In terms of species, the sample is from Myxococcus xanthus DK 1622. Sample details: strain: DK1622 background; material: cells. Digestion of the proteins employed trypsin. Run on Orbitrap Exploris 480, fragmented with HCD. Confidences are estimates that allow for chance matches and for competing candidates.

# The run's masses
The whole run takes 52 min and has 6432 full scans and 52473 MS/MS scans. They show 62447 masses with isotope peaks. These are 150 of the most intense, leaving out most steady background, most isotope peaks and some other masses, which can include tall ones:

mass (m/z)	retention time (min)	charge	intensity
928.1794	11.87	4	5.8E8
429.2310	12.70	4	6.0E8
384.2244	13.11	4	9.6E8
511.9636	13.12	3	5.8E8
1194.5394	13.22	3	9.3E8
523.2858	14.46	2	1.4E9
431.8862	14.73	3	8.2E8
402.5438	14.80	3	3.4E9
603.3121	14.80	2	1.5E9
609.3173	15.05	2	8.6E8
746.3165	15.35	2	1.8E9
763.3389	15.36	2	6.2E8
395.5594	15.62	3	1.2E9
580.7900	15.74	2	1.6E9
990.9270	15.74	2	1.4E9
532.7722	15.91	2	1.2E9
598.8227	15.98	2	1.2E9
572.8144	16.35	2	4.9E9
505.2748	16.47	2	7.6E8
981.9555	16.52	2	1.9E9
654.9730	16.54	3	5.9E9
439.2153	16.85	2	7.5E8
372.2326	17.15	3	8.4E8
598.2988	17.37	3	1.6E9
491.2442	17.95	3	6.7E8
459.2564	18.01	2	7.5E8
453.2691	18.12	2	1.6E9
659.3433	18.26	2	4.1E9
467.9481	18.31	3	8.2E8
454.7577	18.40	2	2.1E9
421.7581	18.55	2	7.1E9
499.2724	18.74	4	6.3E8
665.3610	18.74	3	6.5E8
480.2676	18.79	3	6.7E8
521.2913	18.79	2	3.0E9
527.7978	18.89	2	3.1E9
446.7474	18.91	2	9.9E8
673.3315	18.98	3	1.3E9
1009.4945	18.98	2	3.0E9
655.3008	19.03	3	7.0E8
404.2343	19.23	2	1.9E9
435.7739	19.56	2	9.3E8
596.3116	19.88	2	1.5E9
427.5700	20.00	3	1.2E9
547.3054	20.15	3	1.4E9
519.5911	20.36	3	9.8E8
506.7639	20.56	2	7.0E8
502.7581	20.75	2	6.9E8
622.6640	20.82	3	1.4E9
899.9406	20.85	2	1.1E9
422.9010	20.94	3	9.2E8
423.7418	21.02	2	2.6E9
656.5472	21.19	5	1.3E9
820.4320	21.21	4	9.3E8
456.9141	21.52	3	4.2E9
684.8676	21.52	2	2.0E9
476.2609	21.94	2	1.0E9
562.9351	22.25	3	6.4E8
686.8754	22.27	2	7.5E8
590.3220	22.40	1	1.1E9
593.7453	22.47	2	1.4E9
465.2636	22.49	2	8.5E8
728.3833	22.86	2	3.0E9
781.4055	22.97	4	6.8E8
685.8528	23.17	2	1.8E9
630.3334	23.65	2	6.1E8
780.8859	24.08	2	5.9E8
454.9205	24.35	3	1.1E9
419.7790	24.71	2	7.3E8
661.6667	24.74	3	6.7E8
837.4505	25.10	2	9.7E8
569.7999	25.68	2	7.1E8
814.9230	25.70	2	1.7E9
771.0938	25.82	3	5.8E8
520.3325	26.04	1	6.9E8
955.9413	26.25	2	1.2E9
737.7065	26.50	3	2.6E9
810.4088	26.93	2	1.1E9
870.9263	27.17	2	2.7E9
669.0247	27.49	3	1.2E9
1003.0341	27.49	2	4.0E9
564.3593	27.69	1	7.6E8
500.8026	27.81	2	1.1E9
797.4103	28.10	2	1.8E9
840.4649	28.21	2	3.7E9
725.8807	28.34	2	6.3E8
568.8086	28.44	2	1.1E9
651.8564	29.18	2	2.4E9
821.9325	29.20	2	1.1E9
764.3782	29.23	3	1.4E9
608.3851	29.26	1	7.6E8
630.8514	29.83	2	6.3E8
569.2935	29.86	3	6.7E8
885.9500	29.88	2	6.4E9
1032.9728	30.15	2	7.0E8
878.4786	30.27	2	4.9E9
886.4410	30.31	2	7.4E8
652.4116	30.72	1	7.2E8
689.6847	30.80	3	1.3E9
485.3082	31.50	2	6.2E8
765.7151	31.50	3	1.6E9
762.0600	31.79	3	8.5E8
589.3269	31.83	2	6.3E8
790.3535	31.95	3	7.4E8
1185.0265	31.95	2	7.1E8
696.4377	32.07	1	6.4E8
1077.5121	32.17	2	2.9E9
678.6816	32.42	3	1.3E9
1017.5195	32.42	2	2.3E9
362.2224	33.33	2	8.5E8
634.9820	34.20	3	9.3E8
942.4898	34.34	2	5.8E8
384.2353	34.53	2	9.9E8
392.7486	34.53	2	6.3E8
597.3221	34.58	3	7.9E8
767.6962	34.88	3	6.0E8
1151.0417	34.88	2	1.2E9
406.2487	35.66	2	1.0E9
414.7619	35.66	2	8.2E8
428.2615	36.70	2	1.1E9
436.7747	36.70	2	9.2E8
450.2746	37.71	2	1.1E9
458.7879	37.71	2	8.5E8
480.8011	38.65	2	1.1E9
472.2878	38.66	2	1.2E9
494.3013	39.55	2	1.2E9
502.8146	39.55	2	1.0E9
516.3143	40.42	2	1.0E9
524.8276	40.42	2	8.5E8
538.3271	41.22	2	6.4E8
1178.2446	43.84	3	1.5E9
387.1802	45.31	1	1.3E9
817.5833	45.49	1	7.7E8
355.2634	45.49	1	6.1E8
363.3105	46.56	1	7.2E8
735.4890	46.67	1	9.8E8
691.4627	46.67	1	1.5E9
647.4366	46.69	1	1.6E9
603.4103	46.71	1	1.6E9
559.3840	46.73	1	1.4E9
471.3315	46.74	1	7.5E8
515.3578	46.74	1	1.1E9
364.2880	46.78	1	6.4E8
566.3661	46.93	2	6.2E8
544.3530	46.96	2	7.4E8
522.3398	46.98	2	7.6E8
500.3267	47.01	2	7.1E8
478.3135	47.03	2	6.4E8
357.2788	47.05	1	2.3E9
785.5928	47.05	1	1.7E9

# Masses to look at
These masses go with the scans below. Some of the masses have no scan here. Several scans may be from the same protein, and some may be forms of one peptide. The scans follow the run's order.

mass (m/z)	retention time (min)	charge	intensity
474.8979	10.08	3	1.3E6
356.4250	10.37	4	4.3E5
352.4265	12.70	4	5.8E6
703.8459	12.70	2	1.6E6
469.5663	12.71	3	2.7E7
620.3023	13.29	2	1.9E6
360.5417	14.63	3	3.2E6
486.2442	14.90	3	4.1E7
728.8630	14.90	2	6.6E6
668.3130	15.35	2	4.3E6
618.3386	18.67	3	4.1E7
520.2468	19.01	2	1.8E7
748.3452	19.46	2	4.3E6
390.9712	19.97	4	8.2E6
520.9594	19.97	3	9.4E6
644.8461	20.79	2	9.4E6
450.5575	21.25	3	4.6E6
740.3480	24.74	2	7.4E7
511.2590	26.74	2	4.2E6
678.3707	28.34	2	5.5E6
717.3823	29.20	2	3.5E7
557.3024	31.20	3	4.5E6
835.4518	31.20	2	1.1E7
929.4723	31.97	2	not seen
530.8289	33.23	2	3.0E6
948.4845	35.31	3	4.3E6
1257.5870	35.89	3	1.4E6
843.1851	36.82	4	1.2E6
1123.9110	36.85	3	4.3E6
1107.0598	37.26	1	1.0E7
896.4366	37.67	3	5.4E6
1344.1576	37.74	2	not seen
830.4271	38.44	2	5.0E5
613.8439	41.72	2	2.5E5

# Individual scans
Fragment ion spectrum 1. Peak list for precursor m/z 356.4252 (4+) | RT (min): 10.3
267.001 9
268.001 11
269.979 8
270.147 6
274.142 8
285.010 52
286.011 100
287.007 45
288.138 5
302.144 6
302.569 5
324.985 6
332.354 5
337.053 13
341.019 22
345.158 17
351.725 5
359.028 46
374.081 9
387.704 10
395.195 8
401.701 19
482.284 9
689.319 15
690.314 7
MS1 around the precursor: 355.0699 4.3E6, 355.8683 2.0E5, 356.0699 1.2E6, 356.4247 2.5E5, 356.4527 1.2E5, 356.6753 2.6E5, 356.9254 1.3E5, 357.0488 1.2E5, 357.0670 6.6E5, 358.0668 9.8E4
First choice: SHHNVGGLPETM(+15.99)K
Assignment confidence: 0.90
Competing matches: none close
Matched peaks:
288.138  b5++
302.144  y5-H2O++
345.158  b7++
395.195  y3
401.701  b8++
689.319  b7

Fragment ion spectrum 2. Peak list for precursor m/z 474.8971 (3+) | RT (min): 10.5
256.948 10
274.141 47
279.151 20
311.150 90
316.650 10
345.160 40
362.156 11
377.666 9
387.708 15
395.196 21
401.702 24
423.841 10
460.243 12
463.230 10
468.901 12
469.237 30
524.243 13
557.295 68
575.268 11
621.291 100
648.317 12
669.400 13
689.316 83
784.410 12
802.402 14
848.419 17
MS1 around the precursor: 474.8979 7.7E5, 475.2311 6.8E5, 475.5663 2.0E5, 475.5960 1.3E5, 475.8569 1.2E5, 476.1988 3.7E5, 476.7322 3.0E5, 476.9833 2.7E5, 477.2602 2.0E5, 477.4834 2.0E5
Same neutral mass as scan 1, in a different charge state and at about the same time. Shared peaks include that scan's b7, b7++, b8++ and y3.
First choice: SHHNVGGLPETM(+15.99)K
Assignment confidence: 0.99
Competing matches: none close
Matched peaks:
279.151  y5-CH4SO++
311.150  y5++
316.650  b6++
345.160  b7++
362.156  b3
395.196  y3
401.702  b8++
460.243  y4-CH4SO
468.901  p-H2O+++
524.243  y4
557.295  y5-CH4SO
575.268  b5
621.291  y5
689.316  b7
802.402  b8
848.419  y8

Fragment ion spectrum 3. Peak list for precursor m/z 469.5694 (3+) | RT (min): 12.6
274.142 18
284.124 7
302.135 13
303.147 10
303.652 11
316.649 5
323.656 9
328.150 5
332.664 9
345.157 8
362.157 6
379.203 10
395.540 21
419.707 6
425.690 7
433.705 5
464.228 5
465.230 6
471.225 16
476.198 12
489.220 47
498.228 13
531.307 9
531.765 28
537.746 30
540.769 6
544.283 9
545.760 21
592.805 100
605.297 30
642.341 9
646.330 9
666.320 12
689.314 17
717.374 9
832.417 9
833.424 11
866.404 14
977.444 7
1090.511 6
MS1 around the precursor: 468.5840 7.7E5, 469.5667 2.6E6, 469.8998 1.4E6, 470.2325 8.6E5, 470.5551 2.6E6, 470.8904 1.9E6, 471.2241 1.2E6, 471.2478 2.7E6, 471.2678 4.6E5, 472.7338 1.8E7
Compared with scan 2, the neutral mass is about 15.98 Da lighter. Recurring here: scan 2's b3, b6++, b7 and b7++. Shifted by that mass: scan 2's y3 to 379.203, y5 to 605.297, y8 to 832.417.
First choice: SHHNVGGLPETMK
Assignment confidence: 0.90
Competing matches: none close
Matched peaks:
303.147  y5++
316.649  b6++
345.157  b7++
362.157  b3
379.203  y3
476.198  b4
605.297  y5
689.314  b7
832.417  y8

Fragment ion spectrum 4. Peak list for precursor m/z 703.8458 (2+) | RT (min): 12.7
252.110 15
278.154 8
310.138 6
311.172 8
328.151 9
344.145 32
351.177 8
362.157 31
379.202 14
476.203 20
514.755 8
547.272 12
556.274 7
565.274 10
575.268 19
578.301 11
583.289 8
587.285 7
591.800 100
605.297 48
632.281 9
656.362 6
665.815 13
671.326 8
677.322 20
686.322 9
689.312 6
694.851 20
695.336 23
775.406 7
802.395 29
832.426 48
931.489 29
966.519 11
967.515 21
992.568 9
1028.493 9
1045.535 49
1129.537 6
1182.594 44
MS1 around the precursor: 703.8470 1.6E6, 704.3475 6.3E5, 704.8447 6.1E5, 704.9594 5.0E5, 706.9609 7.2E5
The same neutral mass as scan 3, in a different charge state and at about the same time. Recurring here: scan 3's b3, b4, b7, y3, y5 and y8.
First choice: SHHNVGGLPETMK
Assignment confidence: 0.99
Competing matches: none close
Matched peaks:
252.110  int(HN)
278.154  y2
310.138  int(PET-H2O)
328.151  int(PET)
344.145  b3-H2O
351.177  y6-NH3++
362.157  b3
379.202  y3
476.203  b4
514.755  b10++
547.272  a5
556.274  b11-H2O++
565.274  b11++
575.268  b5
583.289  y11-NH3++
587.285  y5-H2O
591.800  y11++
605.297  y5
689.312  b7
695.336  p-NH3++
775.406  y7
802.395  b8
832.426  y8
931.489  y9
1028.493  b10
1045.535  y10
1129.537  b11
1182.594  y11

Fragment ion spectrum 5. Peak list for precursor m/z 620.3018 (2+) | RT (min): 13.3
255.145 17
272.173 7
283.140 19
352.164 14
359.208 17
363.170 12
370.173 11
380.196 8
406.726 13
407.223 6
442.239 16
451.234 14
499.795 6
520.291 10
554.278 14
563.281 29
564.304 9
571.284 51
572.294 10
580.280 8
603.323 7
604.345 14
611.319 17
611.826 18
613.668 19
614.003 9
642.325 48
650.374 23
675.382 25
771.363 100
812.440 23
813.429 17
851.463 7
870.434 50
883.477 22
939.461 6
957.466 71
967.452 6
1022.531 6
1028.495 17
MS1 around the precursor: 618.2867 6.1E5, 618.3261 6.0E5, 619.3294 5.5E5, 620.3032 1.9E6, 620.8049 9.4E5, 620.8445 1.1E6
First choice: GGPASVEAPDSPR
Assignment confidence: 0.99
Competing matches: none close
Matched peaks:
255.145  y2-NH3
272.173  y2
283.140  b4
352.164  b5-H2O
359.208  y3
370.173  b5
451.234  b6-H2O
554.278  y11-H2O++
563.281  y11++
571.284  y5
580.280  b7-H2O
642.325  y6
771.363  y7
870.434  y8
939.461  y9-H2O
957.466  y9
1028.495  y10

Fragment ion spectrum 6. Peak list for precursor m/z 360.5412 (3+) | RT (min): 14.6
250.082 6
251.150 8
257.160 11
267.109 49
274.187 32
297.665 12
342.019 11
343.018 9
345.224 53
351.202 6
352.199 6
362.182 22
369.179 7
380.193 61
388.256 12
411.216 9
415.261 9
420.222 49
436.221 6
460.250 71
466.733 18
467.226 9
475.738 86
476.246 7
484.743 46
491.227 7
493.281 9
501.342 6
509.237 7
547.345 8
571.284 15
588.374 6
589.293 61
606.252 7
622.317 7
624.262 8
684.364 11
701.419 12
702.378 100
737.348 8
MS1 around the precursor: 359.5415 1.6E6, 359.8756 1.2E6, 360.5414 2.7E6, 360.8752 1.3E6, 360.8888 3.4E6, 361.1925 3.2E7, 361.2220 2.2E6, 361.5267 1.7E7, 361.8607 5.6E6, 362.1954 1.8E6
First choice: SYKGPSVTIK
Assignment confidence: 0.75
Competing matches: something unlisted [0.25]
Matched peaks:
351.202  a3
415.261  y8++
436.221  b4
547.345  y5
701.419  y7

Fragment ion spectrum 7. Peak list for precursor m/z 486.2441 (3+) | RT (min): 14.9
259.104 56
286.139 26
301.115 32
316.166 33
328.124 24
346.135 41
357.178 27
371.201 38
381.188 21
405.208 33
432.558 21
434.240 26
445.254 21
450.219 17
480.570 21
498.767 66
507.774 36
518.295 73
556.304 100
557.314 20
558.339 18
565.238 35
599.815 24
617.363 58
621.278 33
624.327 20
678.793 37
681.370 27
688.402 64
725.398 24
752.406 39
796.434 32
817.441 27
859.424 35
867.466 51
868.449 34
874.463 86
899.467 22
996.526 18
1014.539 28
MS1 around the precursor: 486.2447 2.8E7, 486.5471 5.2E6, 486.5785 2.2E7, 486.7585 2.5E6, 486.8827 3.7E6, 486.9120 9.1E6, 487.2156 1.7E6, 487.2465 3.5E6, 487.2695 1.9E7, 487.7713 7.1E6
First choice: SGNSPFAATAHATKP
Assignment confidence: 0.90
Competing matches: none close
Matched peaks:
259.104  b3
316.166  int(PFA)
328.124  b4-H2O
346.135  b4
381.188  int(ATAH)
434.240  y9++
480.570  p-NH3+++
498.767  y10-H2O++
507.774  y10++
556.304  y11++
599.815  y12++
725.398  y7
796.434  y8
867.466  y9
996.526  y10-H2O
1014.539  y10

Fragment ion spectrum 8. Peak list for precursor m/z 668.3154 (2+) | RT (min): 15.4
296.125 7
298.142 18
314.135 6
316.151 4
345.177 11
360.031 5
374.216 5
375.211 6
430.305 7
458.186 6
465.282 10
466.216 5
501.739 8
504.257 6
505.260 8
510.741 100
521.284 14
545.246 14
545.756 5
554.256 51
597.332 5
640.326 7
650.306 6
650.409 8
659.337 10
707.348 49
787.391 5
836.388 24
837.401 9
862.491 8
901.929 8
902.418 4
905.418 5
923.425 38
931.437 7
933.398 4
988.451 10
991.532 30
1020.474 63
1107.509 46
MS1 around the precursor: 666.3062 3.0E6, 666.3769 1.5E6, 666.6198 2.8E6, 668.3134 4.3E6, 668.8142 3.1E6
First choice: EVSPSEGEFQAR
Assignment confidence: 0.99
Competing matches: none close
Matched peaks:
296.125  int(PSE-H2O)
298.142  b3-H2O
314.135  int(PSE)
316.151  b3
374.216  y3
501.739  y9-H2O++
504.257  y4-NH3
510.741  y9++
521.284  y4
554.256  y10++
707.348  y6
836.388  y7
905.418  y8-H2O
923.425  y8
1020.474  y9
1107.509  y10

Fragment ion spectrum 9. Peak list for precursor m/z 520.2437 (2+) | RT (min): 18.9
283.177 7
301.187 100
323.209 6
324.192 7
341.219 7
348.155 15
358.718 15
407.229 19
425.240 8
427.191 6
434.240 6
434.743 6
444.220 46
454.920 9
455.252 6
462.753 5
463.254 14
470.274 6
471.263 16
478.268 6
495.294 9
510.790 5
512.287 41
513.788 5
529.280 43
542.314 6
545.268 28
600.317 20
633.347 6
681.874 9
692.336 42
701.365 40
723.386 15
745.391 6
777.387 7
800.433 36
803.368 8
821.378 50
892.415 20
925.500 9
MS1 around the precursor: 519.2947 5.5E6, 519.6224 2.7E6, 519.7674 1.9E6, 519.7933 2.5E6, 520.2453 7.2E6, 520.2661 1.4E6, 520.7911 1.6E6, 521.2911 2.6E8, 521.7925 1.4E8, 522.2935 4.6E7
First choice: FAEFTPGDR
Assignment confidence: 0.99
Competing matches: none close
Matched peaks:
348.155  b3
427.191  y4-NH3
444.220  y4
545.268  y5
692.336  y6
803.368  y7-H2O
821.378  y7
892.415  y8

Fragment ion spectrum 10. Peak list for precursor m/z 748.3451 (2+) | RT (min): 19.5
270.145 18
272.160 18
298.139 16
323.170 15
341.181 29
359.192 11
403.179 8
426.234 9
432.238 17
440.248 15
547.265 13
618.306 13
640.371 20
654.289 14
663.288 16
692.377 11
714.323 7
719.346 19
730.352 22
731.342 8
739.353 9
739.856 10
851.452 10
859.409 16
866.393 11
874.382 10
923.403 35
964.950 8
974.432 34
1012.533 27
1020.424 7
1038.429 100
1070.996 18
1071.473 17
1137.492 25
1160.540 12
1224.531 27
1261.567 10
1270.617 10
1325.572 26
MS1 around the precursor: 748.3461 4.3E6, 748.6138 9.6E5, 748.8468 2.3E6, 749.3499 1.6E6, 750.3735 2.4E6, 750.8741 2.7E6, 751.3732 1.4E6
First choice: AVTSVDGM(+15.99)TADWAR
Assignment confidence: 0.99
Competing matches: none close
Matched peaks:
272.160  b3
341.181  b4-H2O
359.192  b4
403.179  int(TSVD)
432.238  y3
440.248  b5-H2O
547.265  y4
618.306  y5
654.289  y12-H2O++
663.288  y12++
719.346  y6
739.353  p-H2O++
739.856  p-H2O++ isotope
859.409  y8-CH4SO
866.393  y7
923.403  y8
974.432  y9-CH4SO
1020.424  y9-H2O
1038.429  y9
1137.492  y10
1160.540  y11-CH4SO
1224.531  y11
1325.572  y12

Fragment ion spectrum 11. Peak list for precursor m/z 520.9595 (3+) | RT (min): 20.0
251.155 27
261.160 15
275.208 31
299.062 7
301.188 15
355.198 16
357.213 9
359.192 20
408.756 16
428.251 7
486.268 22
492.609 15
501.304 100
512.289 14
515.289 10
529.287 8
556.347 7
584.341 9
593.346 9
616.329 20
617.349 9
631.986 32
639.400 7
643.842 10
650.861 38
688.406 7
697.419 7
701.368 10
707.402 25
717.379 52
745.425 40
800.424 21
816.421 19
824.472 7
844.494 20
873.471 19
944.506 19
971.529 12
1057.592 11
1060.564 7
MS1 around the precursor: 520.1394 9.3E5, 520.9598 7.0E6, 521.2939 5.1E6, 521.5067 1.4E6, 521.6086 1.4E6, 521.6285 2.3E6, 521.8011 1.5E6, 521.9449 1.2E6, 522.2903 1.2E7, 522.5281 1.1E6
First choice: FLDKLAGVTDPEKK
Assignment confidence: 0.99
Competing matches: none close
Matched peaks:
251.155  y4++
261.160  b2
275.208  y2
355.198  int(PEK)
357.213  int(LDK)
359.192  y6++
428.251  int(DKLA)
486.268  b4-H2O
501.304  y4
515.289  p-NH3+++
584.341  y11-H2O++
593.346  y11++
616.329  y5
643.842  b12++
650.861  y12++
688.406  b6
707.402  y13++
717.379  y6
745.425  b7
844.494  b8
873.471  y8
944.506  y9
1057.592  y10
1060.564  b10

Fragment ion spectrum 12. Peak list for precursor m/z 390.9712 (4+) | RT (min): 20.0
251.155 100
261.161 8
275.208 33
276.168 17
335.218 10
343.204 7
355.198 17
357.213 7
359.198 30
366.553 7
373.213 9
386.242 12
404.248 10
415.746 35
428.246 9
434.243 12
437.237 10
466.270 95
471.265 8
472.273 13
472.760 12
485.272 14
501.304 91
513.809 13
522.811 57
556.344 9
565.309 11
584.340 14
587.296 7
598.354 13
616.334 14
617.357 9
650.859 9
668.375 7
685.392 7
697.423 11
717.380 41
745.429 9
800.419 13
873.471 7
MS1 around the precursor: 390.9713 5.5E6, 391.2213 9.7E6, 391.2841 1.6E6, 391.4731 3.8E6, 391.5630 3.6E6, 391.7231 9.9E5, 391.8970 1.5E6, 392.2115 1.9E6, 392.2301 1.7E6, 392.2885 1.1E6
Same neutral mass as scan 11, at another charge and at about the same time. The peaks in common include scan 11's y2, y4, y4++, y5, y6, y6++, y8 and y12++.
First choice: FLDKLAGVTDPEKK
Assignment confidence: 0.99
Competing matches: none close
Matched peaks:
251.155  y4++
261.161  b2
275.208  y2
355.198  int(PEK)
357.213  int(LDK)
359.198  y6++
373.213  b7++
386.242  y3-H2O
404.248  y3
434.243  y12+++
437.237  y8++
472.760  y9++
501.304  y4
584.340  y11-H2O++
616.334  y5
617.357  b5
650.859  y12++
717.380  y6
745.429  b7
873.471  y8

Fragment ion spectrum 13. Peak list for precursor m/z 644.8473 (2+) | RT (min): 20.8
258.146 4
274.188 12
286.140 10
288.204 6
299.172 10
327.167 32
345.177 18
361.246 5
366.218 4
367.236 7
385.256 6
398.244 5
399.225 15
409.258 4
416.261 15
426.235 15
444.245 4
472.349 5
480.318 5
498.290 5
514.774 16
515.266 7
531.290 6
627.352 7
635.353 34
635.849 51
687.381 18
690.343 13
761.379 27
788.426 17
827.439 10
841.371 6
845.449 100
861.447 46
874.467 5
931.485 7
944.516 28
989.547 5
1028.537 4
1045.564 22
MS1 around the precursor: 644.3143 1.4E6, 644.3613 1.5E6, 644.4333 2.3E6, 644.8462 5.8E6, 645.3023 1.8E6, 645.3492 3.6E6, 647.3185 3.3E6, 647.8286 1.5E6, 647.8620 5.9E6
First choice: SGVTVGTGVDLGAR
Assignment confidence: 0.99
Competing matches: none close
Matched peaks:
258.146  int(GVT)
286.140  int(DLG)
327.167  b4-H2O
345.177  b4
416.261  y4
426.235  b5-H2O
444.245  b5
514.774  y11-NH3++
531.290  y5
687.381  y7
788.426  y8
827.439  y9-H2O
845.449  y9
944.516  y10
1028.537  y11-NH3
1045.564  y11

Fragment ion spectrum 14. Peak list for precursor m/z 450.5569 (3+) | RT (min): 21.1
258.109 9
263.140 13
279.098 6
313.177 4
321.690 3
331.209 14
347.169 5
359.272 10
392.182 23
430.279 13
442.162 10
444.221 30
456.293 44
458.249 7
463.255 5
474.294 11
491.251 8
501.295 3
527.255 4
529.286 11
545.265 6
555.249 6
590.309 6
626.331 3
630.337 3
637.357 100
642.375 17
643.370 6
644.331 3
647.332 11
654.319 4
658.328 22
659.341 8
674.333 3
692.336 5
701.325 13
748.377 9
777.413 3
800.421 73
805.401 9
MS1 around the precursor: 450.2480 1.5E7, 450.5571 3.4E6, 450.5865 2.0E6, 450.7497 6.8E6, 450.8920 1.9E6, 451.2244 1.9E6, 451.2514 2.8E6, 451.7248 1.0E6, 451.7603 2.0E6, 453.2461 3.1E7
Against scan 9, this peptide measures about 310.18 Da heavier. The peaks in common include scan 9's y4, y5 and y6. Shifted by that mass: that scan's b3 to 658.328 (b6 here).
First choice: RGPFAEFTPGDR
Assignment confidence: 0.99
Competing matches: none close
Matched peaks:
347.169  y3
444.221  y4
458.249  b4
501.295  a5
527.255  y5-H2O
529.286  b5
545.265  y5
630.337  a6
658.328  b6
674.333  y6-H2O
692.336  y6
805.401  b7

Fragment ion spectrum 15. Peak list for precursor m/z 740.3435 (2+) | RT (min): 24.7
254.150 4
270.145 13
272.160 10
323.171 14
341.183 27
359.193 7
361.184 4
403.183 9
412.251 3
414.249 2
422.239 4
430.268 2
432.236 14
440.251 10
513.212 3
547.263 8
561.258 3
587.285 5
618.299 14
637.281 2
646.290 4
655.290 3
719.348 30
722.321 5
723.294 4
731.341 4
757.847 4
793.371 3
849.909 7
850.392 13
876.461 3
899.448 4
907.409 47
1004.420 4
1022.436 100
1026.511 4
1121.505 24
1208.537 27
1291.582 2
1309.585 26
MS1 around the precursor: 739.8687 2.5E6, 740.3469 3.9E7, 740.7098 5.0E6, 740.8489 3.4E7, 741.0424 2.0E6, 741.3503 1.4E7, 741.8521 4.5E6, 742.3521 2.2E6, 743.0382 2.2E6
Against scan 10, the neutral mass is about 16.00 Da lighter. Shared peaks include that scan's b3, b4, y3, y4, y5 and y6. Moved by the same mass: scan 10's y7 to 850.392, y8 to 907.409, y9 to 1022.436, y10 to 1121.505, y11 to 1208.537.
First choice: AVTSVDGMTADWAR
Assignment confidence: 0.90
Competing matches: none close
Matched peaks:
254.150  b3-H2O
272.160  b3
341.183  b4-H2O
359.193  b4
403.183  int(TSVD)
432.236  y3
440.251  b5-H2O
547.263  y4
561.258  y10++
618.299  y5
646.290  y12-H2O++
655.290  y12++
719.348  y6
731.341  p-H2O++
850.392  y7
907.409  y8
1004.420  y9-H2O
1022.436  y9
1121.505  y10
1208.537  y11
1291.582  y12-H2O
1309.585  y12

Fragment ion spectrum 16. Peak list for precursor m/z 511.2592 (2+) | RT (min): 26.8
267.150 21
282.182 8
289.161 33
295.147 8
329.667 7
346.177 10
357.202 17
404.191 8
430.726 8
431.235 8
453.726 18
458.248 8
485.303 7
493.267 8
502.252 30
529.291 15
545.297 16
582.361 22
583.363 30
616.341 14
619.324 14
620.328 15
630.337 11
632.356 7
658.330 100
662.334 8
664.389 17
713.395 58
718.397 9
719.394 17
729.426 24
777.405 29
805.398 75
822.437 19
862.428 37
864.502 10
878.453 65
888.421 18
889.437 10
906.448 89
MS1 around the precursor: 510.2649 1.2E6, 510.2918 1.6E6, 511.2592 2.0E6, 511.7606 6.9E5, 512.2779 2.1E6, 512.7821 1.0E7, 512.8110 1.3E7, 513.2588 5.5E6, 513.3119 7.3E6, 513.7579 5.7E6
Against scan 14, this peptide measures about 328.15 Da lighter. Shared peaks include that scan's b4, b5, b6 and b7.
First choice: RGPFAEFTP
Assignment confidence: 0.98
Competing matches: none close
Matched peaks:
329.667  b6++
346.177  y3-H2O
453.726  b8++
458.248  b4
502.252  p-H2O++
529.291  b5
630.337  a6
658.330  b6
777.405  a7
805.398  b7
878.453  a8
906.448  b8

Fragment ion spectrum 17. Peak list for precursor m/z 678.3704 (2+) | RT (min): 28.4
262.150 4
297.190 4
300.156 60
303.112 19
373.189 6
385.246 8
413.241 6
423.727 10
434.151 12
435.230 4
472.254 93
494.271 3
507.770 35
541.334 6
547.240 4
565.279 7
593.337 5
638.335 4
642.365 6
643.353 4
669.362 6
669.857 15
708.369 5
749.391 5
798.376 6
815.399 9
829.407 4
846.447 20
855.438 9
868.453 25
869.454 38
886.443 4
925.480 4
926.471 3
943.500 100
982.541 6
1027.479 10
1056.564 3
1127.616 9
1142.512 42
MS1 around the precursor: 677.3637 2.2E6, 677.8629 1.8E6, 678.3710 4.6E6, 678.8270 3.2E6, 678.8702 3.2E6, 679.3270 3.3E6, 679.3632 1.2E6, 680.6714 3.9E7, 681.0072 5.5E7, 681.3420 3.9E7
First choice: VEALPPGFEAIGR
Assignment confidence: 0.90
Competing matches: none close
Matched peaks:
300.156  b3
385.246  a4
413.241  b4
423.727  y8++
472.254  y9++
669.362  p-H2O++
669.857  p-NH3++
749.391  y7
846.447  y8
925.480  y9-H2O
926.471  y9-NH3
943.500  y9
1127.616  y11
Another precursor seems to contribute: TIDGDFDVTAFR, charge 2, m/z 678.83; its peaks: y4 494.271, y5 593.337, y6 708.369, y7 855.438, y9 1027.479, y10 1142.512

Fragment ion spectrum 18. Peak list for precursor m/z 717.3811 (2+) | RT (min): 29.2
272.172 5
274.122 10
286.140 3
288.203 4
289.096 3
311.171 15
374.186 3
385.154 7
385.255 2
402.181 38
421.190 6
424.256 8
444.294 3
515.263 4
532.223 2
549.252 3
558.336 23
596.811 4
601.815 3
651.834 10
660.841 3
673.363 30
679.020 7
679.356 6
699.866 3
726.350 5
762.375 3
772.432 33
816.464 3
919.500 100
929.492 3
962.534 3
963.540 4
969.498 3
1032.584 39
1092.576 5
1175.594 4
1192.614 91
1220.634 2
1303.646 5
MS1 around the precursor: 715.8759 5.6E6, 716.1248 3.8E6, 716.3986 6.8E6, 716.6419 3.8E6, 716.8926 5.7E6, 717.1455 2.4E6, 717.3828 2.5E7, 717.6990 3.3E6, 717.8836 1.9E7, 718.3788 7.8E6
First choice: LQC(+57.02)IFVDNGVLR
Assignment confidence: 0.99
Competing matches: none close
Matched peaks:
274.122  int(C(+57.02)I)
288.203  y2
289.096  int(QC(+57.02))
374.186  a3
385.154  b3-NH3
402.181  b3
421.190  int(C(+57.02)IF)
444.294  y4
515.263  b4
549.252  int(QC(+57.02)IF)
558.336  y5
596.811  y10++
651.834  y11-H2O++
660.841  y11++
673.363  y6
772.432  y7
919.500  y8
1032.584  y9
1175.594  y10-NH3
1192.614  y10
1303.646  y11-NH3

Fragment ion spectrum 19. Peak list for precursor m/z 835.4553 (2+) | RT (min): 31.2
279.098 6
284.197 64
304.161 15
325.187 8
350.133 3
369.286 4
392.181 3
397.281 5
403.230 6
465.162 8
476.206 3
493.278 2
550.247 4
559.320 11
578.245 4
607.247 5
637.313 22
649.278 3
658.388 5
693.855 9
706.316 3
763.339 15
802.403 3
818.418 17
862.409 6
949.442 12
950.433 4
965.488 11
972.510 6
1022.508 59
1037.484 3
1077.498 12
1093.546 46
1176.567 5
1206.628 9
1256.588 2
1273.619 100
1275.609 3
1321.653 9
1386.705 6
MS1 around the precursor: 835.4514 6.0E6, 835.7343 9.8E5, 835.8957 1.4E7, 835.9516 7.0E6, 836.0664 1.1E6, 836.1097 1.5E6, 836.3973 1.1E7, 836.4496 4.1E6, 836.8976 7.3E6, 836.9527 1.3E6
First choice: AVLLPVQSVGVMGDER
Assignment confidence: 0.90
Competing matches: none close
Matched peaks:
284.197  b3
304.161  y2
325.187  int(PVQ)
369.286  a4
397.281  b4
476.206  y4
607.247  y5
637.313  y12++
693.855  y13++
706.316  y6
763.339  y7
862.409  y8
949.442  y9
1077.498  y10
1176.567  y11
1256.588  y12-NH3
1273.619  y12
1386.705  y13

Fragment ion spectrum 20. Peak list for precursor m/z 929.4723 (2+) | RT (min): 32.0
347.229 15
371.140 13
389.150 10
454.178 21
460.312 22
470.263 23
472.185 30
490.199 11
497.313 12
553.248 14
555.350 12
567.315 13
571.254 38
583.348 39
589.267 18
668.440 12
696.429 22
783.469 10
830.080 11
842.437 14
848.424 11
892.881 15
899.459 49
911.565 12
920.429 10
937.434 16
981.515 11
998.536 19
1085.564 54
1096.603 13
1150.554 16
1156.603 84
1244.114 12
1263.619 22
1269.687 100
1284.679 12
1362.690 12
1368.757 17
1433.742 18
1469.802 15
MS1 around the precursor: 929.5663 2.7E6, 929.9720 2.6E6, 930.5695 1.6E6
First choice: EMQTVIASVGFQYGSLK
Assignment confidence: 0.99
Competing matches: none close
Matched peaks:
347.229  y3
371.140  b3-H2O
389.150  b3
472.185  b4-H2O
490.199  b4
567.315  y5
571.254  b5-H2O
589.267  b5
842.437  y7
899.459  y8
981.515  y9-NH3
998.536  y9
1085.564  y10
1156.603  y11
1269.687  y12
1368.757  y13
1469.802  y14

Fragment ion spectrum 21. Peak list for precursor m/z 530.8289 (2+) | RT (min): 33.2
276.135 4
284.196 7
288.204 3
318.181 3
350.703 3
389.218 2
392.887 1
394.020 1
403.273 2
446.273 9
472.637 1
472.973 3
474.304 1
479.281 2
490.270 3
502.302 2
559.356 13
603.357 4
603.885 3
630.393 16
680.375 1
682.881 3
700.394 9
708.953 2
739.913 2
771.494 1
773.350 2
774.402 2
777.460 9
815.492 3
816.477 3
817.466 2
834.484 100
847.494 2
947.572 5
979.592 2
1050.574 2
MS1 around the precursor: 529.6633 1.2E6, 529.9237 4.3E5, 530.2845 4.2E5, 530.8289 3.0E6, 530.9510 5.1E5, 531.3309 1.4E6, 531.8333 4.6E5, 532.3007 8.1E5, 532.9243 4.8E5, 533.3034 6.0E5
First choice: LIGFALGTLR
Assignment confidence: 0.99
Competing matches: none close
Matched peaks:
276.135  int(GFA)
284.196  b3
288.204  y2
318.181  int(IGF)
389.218  int(IGFA)
446.273  y4
474.304  a5
502.302  b5
559.356  y5
630.393  y6
777.460  y7
816.477  y8-H2O
834.484  y8
947.572  y9

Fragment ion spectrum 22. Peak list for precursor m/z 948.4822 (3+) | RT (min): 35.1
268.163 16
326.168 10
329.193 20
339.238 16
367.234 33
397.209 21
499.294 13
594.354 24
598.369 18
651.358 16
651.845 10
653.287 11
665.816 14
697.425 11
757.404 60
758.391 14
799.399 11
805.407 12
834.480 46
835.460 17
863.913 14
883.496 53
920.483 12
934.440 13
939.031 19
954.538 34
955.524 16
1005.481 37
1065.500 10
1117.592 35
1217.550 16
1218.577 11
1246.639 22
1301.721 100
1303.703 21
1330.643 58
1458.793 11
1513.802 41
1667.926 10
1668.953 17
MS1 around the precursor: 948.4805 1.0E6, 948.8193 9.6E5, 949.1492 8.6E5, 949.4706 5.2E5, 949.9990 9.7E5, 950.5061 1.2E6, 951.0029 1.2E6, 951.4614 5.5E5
First choice: GHYPAPPDVAPDIPGLEYAGEVVAVGPR
Assignment confidence: 0.90
Competing matches: none close
Matched peaks:
268.163  int(VAP)
326.168  int(PDI)
329.193  y3
397.209  int(APDI)
499.294  y5
598.369  y6
665.816  b13++
697.425  y7
757.404  y15++
799.399  b16++
863.913  b17++
883.496  y9
934.440  b9
954.538  y10
1005.481  b10
1117.592  y11
1217.550  b12
1246.639  y12
1330.643  b13
1513.802  y15

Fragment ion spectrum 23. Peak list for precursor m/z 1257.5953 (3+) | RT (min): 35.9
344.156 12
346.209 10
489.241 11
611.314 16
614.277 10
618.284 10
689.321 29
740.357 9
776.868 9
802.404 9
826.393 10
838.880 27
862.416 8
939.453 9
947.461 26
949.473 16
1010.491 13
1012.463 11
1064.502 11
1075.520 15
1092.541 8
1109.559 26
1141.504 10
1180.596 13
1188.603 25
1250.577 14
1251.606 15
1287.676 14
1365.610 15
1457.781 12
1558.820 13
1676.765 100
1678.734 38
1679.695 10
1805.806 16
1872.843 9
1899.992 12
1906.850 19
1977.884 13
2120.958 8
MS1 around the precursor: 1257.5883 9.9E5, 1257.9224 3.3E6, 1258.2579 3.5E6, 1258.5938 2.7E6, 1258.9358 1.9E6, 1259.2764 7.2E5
First choice: QSQPAVEAQAVAAEDGVAAATEPDVDWDFIAEQEGR
Assignment confidence: 0.90
Competing matches: none close
Matched peaks:
344.156  b3
489.241  y4
611.314  b6
618.284  y5
689.321  y6
740.357  b7
802.404  y7
838.880  y14++
939.453  b9
949.473  y8
1010.491  b10
1064.502  y9
1092.541  b11-NH3
1109.559  b11
1180.596  b12
1250.577  y10
1365.610  y11
1676.765  y14
1805.806  y15
1906.850  y16
1977.884  y17

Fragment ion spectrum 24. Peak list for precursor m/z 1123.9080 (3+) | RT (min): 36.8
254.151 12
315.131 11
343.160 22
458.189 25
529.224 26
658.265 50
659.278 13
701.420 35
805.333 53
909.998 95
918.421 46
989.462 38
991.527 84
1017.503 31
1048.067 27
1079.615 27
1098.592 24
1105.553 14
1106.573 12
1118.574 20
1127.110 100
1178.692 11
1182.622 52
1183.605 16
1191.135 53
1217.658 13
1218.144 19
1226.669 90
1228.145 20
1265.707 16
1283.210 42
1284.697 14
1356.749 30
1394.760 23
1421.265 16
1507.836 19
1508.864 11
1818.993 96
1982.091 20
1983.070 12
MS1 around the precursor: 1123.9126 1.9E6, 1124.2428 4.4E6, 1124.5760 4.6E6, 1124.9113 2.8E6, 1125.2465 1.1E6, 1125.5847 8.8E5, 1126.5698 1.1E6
First choice: DVQDAEFLAQGTLYPDVIESVSYKGPSVTIK
Assignment confidence: 0.99
Competing matches: none close
Matched peaks:
315.131  int(QDA)
343.160  b3
458.189  b4
529.224  b5
658.265  b6
701.420  y7
805.333  b7
909.998  y17++
918.421  b8
989.462  b9
991.527  y18++
1048.067  y19++
1079.615  y10
1098.592  y20++
1118.574  y21-NH3++
1127.110  y21++
1178.692  y11
1182.622  y22-NH3++
1191.135  y22++
1217.658  y23-H2O++
1218.144  y23-NH3++
1226.669  y23++
1265.707  y12
1283.210  y24++
1356.749  y25++
1394.760  y13
1421.265  y26++
1507.836  y14
1818.993  y17

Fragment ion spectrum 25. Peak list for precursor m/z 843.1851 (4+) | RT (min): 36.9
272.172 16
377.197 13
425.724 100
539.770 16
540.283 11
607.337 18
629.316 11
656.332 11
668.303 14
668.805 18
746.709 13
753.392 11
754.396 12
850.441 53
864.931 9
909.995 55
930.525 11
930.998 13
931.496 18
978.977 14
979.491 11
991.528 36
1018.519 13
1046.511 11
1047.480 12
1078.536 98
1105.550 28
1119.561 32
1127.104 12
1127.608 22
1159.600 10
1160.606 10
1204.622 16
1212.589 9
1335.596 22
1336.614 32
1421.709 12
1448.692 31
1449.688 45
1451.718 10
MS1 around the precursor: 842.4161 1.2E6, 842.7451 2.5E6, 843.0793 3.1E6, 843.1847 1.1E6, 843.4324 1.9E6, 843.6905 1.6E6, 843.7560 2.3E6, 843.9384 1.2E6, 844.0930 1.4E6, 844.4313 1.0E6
Same neutral mass as scan 24, in a different charge state and at about the same time. Shared peaks include scan 24's y17++, y18++ and y21++.
First choice: DVQDAEFLAQGTLYPDVIESVSYKGPSVTIK
Assignment confidence: 0.60
Competing matches: something unlisted [0.40]
Matched peaks:
909.995  y17++
991.528  y18++
1127.104  y21++
1127.608  y21++ isotope

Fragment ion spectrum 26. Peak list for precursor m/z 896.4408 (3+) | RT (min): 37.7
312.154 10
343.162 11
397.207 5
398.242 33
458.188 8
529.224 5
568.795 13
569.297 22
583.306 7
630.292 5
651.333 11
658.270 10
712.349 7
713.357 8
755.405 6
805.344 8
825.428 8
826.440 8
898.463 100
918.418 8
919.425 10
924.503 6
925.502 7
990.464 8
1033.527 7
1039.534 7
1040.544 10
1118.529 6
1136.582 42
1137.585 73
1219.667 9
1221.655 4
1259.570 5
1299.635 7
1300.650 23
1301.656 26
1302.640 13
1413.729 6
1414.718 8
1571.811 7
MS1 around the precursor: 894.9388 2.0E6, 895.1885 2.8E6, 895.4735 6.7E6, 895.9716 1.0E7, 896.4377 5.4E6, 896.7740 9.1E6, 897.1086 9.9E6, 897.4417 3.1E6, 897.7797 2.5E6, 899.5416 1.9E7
Compared with scan 24, the neutral mass is about 682.40 Da lighter. Shared peaks include scan 24's b3, b4, b5, b6 and b8. Shifted by that mass: scan 24's y10 to 397.207 (y3 here), y12 to 583.306 (y5 here), y13 to 712.349 (y6 here), y14 to 825.428 (y7 here), y17 to 1136.582 (y10 here).
First choice: DVQDAEFLAQGTLYPDVIESVSYK
Assignment confidence: 0.99
Competing matches: none close
Matched peaks:
312.154  int(PDV)
343.162  b3
397.207  y3
458.188  b4
529.224  b5
568.795  y10++
583.306  y5
658.270  b6
712.349  y6
825.428  y7
918.418  b8
924.503  y8
925.502  y8 isotope
1039.534  y9
1136.582  y10
1299.635  y11

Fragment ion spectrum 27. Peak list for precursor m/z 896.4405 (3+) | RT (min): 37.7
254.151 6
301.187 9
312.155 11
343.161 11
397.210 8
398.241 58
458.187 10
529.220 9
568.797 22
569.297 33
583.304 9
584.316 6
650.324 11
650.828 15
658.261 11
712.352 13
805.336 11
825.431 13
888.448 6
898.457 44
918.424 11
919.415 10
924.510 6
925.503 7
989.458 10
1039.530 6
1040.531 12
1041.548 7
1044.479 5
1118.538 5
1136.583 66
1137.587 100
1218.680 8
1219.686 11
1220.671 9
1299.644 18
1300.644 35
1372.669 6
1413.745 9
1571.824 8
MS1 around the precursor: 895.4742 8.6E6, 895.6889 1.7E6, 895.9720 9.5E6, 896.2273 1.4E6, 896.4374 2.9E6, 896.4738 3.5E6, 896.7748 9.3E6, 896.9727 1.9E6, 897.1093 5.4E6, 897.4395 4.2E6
Same precursor as scan 26 and at about the same time. Shared peaks include that scan's y5, y6, y7, y8, y9, y10, y10++ and y11.
First choice: DVQDAEFLAQGTLYPDVIESVSYK
Assignment confidence: 0.99
Competing matches: none close
Matched peaks:
312.155  int(PDV)
343.161  b3
397.210  y3
458.187  b4
529.220  b5
568.797  y10++
583.304  y5
650.324  y11++
650.828  y11++ isotope
658.261  b6
712.352  y6
805.336  b7
825.431  y7
918.424  b8
924.510  y8
989.458  b9
1039.530  y9
1136.583  y10
1299.644  y11

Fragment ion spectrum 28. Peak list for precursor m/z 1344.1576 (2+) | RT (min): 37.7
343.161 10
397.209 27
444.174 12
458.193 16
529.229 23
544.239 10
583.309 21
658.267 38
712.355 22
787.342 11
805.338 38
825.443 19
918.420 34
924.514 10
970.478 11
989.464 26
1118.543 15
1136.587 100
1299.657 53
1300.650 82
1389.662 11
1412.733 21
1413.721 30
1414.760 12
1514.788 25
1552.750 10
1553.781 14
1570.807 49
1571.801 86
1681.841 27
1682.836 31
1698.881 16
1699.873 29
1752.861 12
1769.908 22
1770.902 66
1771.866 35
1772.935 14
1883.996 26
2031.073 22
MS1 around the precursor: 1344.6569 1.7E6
The same neutral mass as scan 26, in a different charge state and at about the same time. The peaks in common include that scan's b8, y3, y5, y6, y7, y8, y10 and y11.
First choice: DVQDAEFLAQGTLYPDVIESVSYK
Assignment confidence: 0.99
Competing matches: none close
Matched peaks:
343.161  b3
397.209  y3
444.174  int(QDAE)
458.193  b4
529.229  b5
583.309  y5
658.267  b6
712.355  y6
787.342  b7-H2O
805.338  b7
825.443  y7
918.420  b8
924.514  y8
989.464  b9
1136.587  y10
1299.657  y11
1300.650  y11 isotope
1412.733  y12
1553.781  y14-NH3
1570.807  y14
1571.801  y14 isotope
1681.841  y15-NH3
1682.836  y15-NH3 isotope
1698.881  y15
1699.873  y15 isotope
1752.861  y16-NH3
1769.908  y16

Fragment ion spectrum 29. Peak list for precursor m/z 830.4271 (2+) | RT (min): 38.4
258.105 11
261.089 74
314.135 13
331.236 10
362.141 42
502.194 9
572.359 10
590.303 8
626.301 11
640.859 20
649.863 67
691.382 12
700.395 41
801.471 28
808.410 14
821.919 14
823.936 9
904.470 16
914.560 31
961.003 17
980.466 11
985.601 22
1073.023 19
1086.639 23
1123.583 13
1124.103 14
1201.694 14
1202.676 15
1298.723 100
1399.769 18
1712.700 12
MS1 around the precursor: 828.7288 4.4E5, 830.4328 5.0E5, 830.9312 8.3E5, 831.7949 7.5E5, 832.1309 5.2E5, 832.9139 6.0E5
First choice: METPDTALEDLLLAK
Assignment confidence: 0.99
Competing matches: none close
Matched peaks:
261.089  b2
314.135  int(TPD)
331.236  y3
362.141  b3
640.859  y12-H2O++
649.863  y12++
691.382  y13-H2O++
700.395  y13++
801.471  y7
821.919  p-NH3++
914.560  y8
985.601  y9
1086.639  y10
1298.723  y12
1399.769  y13

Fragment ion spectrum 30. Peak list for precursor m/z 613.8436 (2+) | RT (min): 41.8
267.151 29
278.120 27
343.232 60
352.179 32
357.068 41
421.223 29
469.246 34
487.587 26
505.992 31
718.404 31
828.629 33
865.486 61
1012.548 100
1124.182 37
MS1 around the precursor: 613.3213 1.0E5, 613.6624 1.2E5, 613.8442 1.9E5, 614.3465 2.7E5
First choice: TLFFDFLPVK
Assignment confidence: 0.90
Competing matches: none close
Matched peaks:
343.232  y3
718.404  y6
865.486  y7
1012.548  y8

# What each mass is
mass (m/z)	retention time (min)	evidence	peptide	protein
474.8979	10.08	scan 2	SHHNVGGLPETM(+15.99)K	guaA
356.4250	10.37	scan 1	SHHNVGGLPETM(+15.99)K	guaA
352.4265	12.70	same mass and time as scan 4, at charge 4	SHHNVGGLPETMK	guaA
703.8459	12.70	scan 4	SHHNVGGLPETMK	guaA
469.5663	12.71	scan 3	SHHNVGGLPETMK	guaA
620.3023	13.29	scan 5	GGPASVEAPDSPR	guaA
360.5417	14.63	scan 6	SYKGPSVTIK (uncertain)	guaA, if the peptide is right
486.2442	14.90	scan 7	SGNSPFAATAHATKP	guaA
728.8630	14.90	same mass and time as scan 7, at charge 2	SGNSPFAATAHATKP	guaA
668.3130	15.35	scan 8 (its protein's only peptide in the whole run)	EVSPSEGEFQAR	Uncharacterized protein (Q1D9D2) (rests on one peptide)
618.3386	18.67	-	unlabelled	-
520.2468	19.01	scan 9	FAEFTPGDR	guaA
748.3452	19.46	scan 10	AVTSVDGM(+15.99)TADWAR	guaA
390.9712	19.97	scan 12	FLDKLAGVTDPEKK	guaA
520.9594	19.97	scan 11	FLDKLAGVTDPEKK	guaA
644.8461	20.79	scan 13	SGVTVGTGVDLGAR	Pesticin C-terminal domain-containing protein (Q1D214)
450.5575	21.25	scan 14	RGPFAEFTPGDR	guaA
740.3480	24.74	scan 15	AVTSVDGMTADWAR	guaA
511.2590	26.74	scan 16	RGPFAEFTP	guaA
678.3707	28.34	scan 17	VEALPPGFEAIGR	guaA
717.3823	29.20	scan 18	LQC(+57.02)IFVDNGVLR	guaA
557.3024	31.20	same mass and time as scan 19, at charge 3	AVLLPVQSVGVMGDER	guaA
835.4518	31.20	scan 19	AVLLPVQSVGVMGDER	guaA
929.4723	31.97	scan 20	EMQTVIASVGFQYGSLK	Pesticin C-terminal domain-containing protein (Q1D214)
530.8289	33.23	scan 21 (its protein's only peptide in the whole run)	LIGFALGTLR	Acetyltransferase, GNAT family (Q1D3L1) (rests on one peptide)
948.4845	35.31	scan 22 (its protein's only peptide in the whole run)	GHYPAPPDVAPDIPGLEYAGEVVAVGPR	NAD(P)H quinone oxidoreductase, PIG3 family (Q1D423) (rests on one peptide)
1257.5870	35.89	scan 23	QSQPAVEAQAVAAEDGVAAATEPDVDWDFIAEQEGR	Pesticin C-terminal domain-containing protein (Q1D214)
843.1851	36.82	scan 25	DVQDAEFLAQGTLYPDVIESVSYKGPSVTIK (uncertain)	guaA, if the peptide is right
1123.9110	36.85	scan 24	DVQDAEFLAQGTLYPDVIESVSYKGPSVTIK	guaA
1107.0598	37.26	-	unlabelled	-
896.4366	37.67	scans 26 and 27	DVQDAEFLAQGTLYPDVIESVSYK	guaA
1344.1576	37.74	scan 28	DVQDAEFLAQGTLYPDVIESVSYK	guaA
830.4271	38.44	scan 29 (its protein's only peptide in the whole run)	METPDTALEDLLLAK	Tetratricopeptide repeat protein (Q1D3R0) (rests on one peptide)
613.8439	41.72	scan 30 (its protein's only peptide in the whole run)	TLFFDFLPVK	GTP-binding protein (Q1D8W2) (rests on one peptide)

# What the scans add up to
- Scans 1, 2, 3, 4, 5, 7, 9, 10, 11, 12, 14, 15, 16, 17, 18, 19, 24, 26, 27 and 28: 13 peptides of GMP synthase [glutamine-hydrolyzing] (guaA, Q1D5W6). These scans cover residues 56-68, 117-128, 139-166, 248-259, 287-300, 318-361, 441-456 and 466-479 of its 517 residues. Scans 6 and 25 may belong here too.
- Scans 13, 20 and 23: 3 peptides of Pesticin C-terminal domain-containing protein (MXAN_5156, Q1D214). These scans cover residues 65-100, 115-128 and 216-232 of its 280 residues.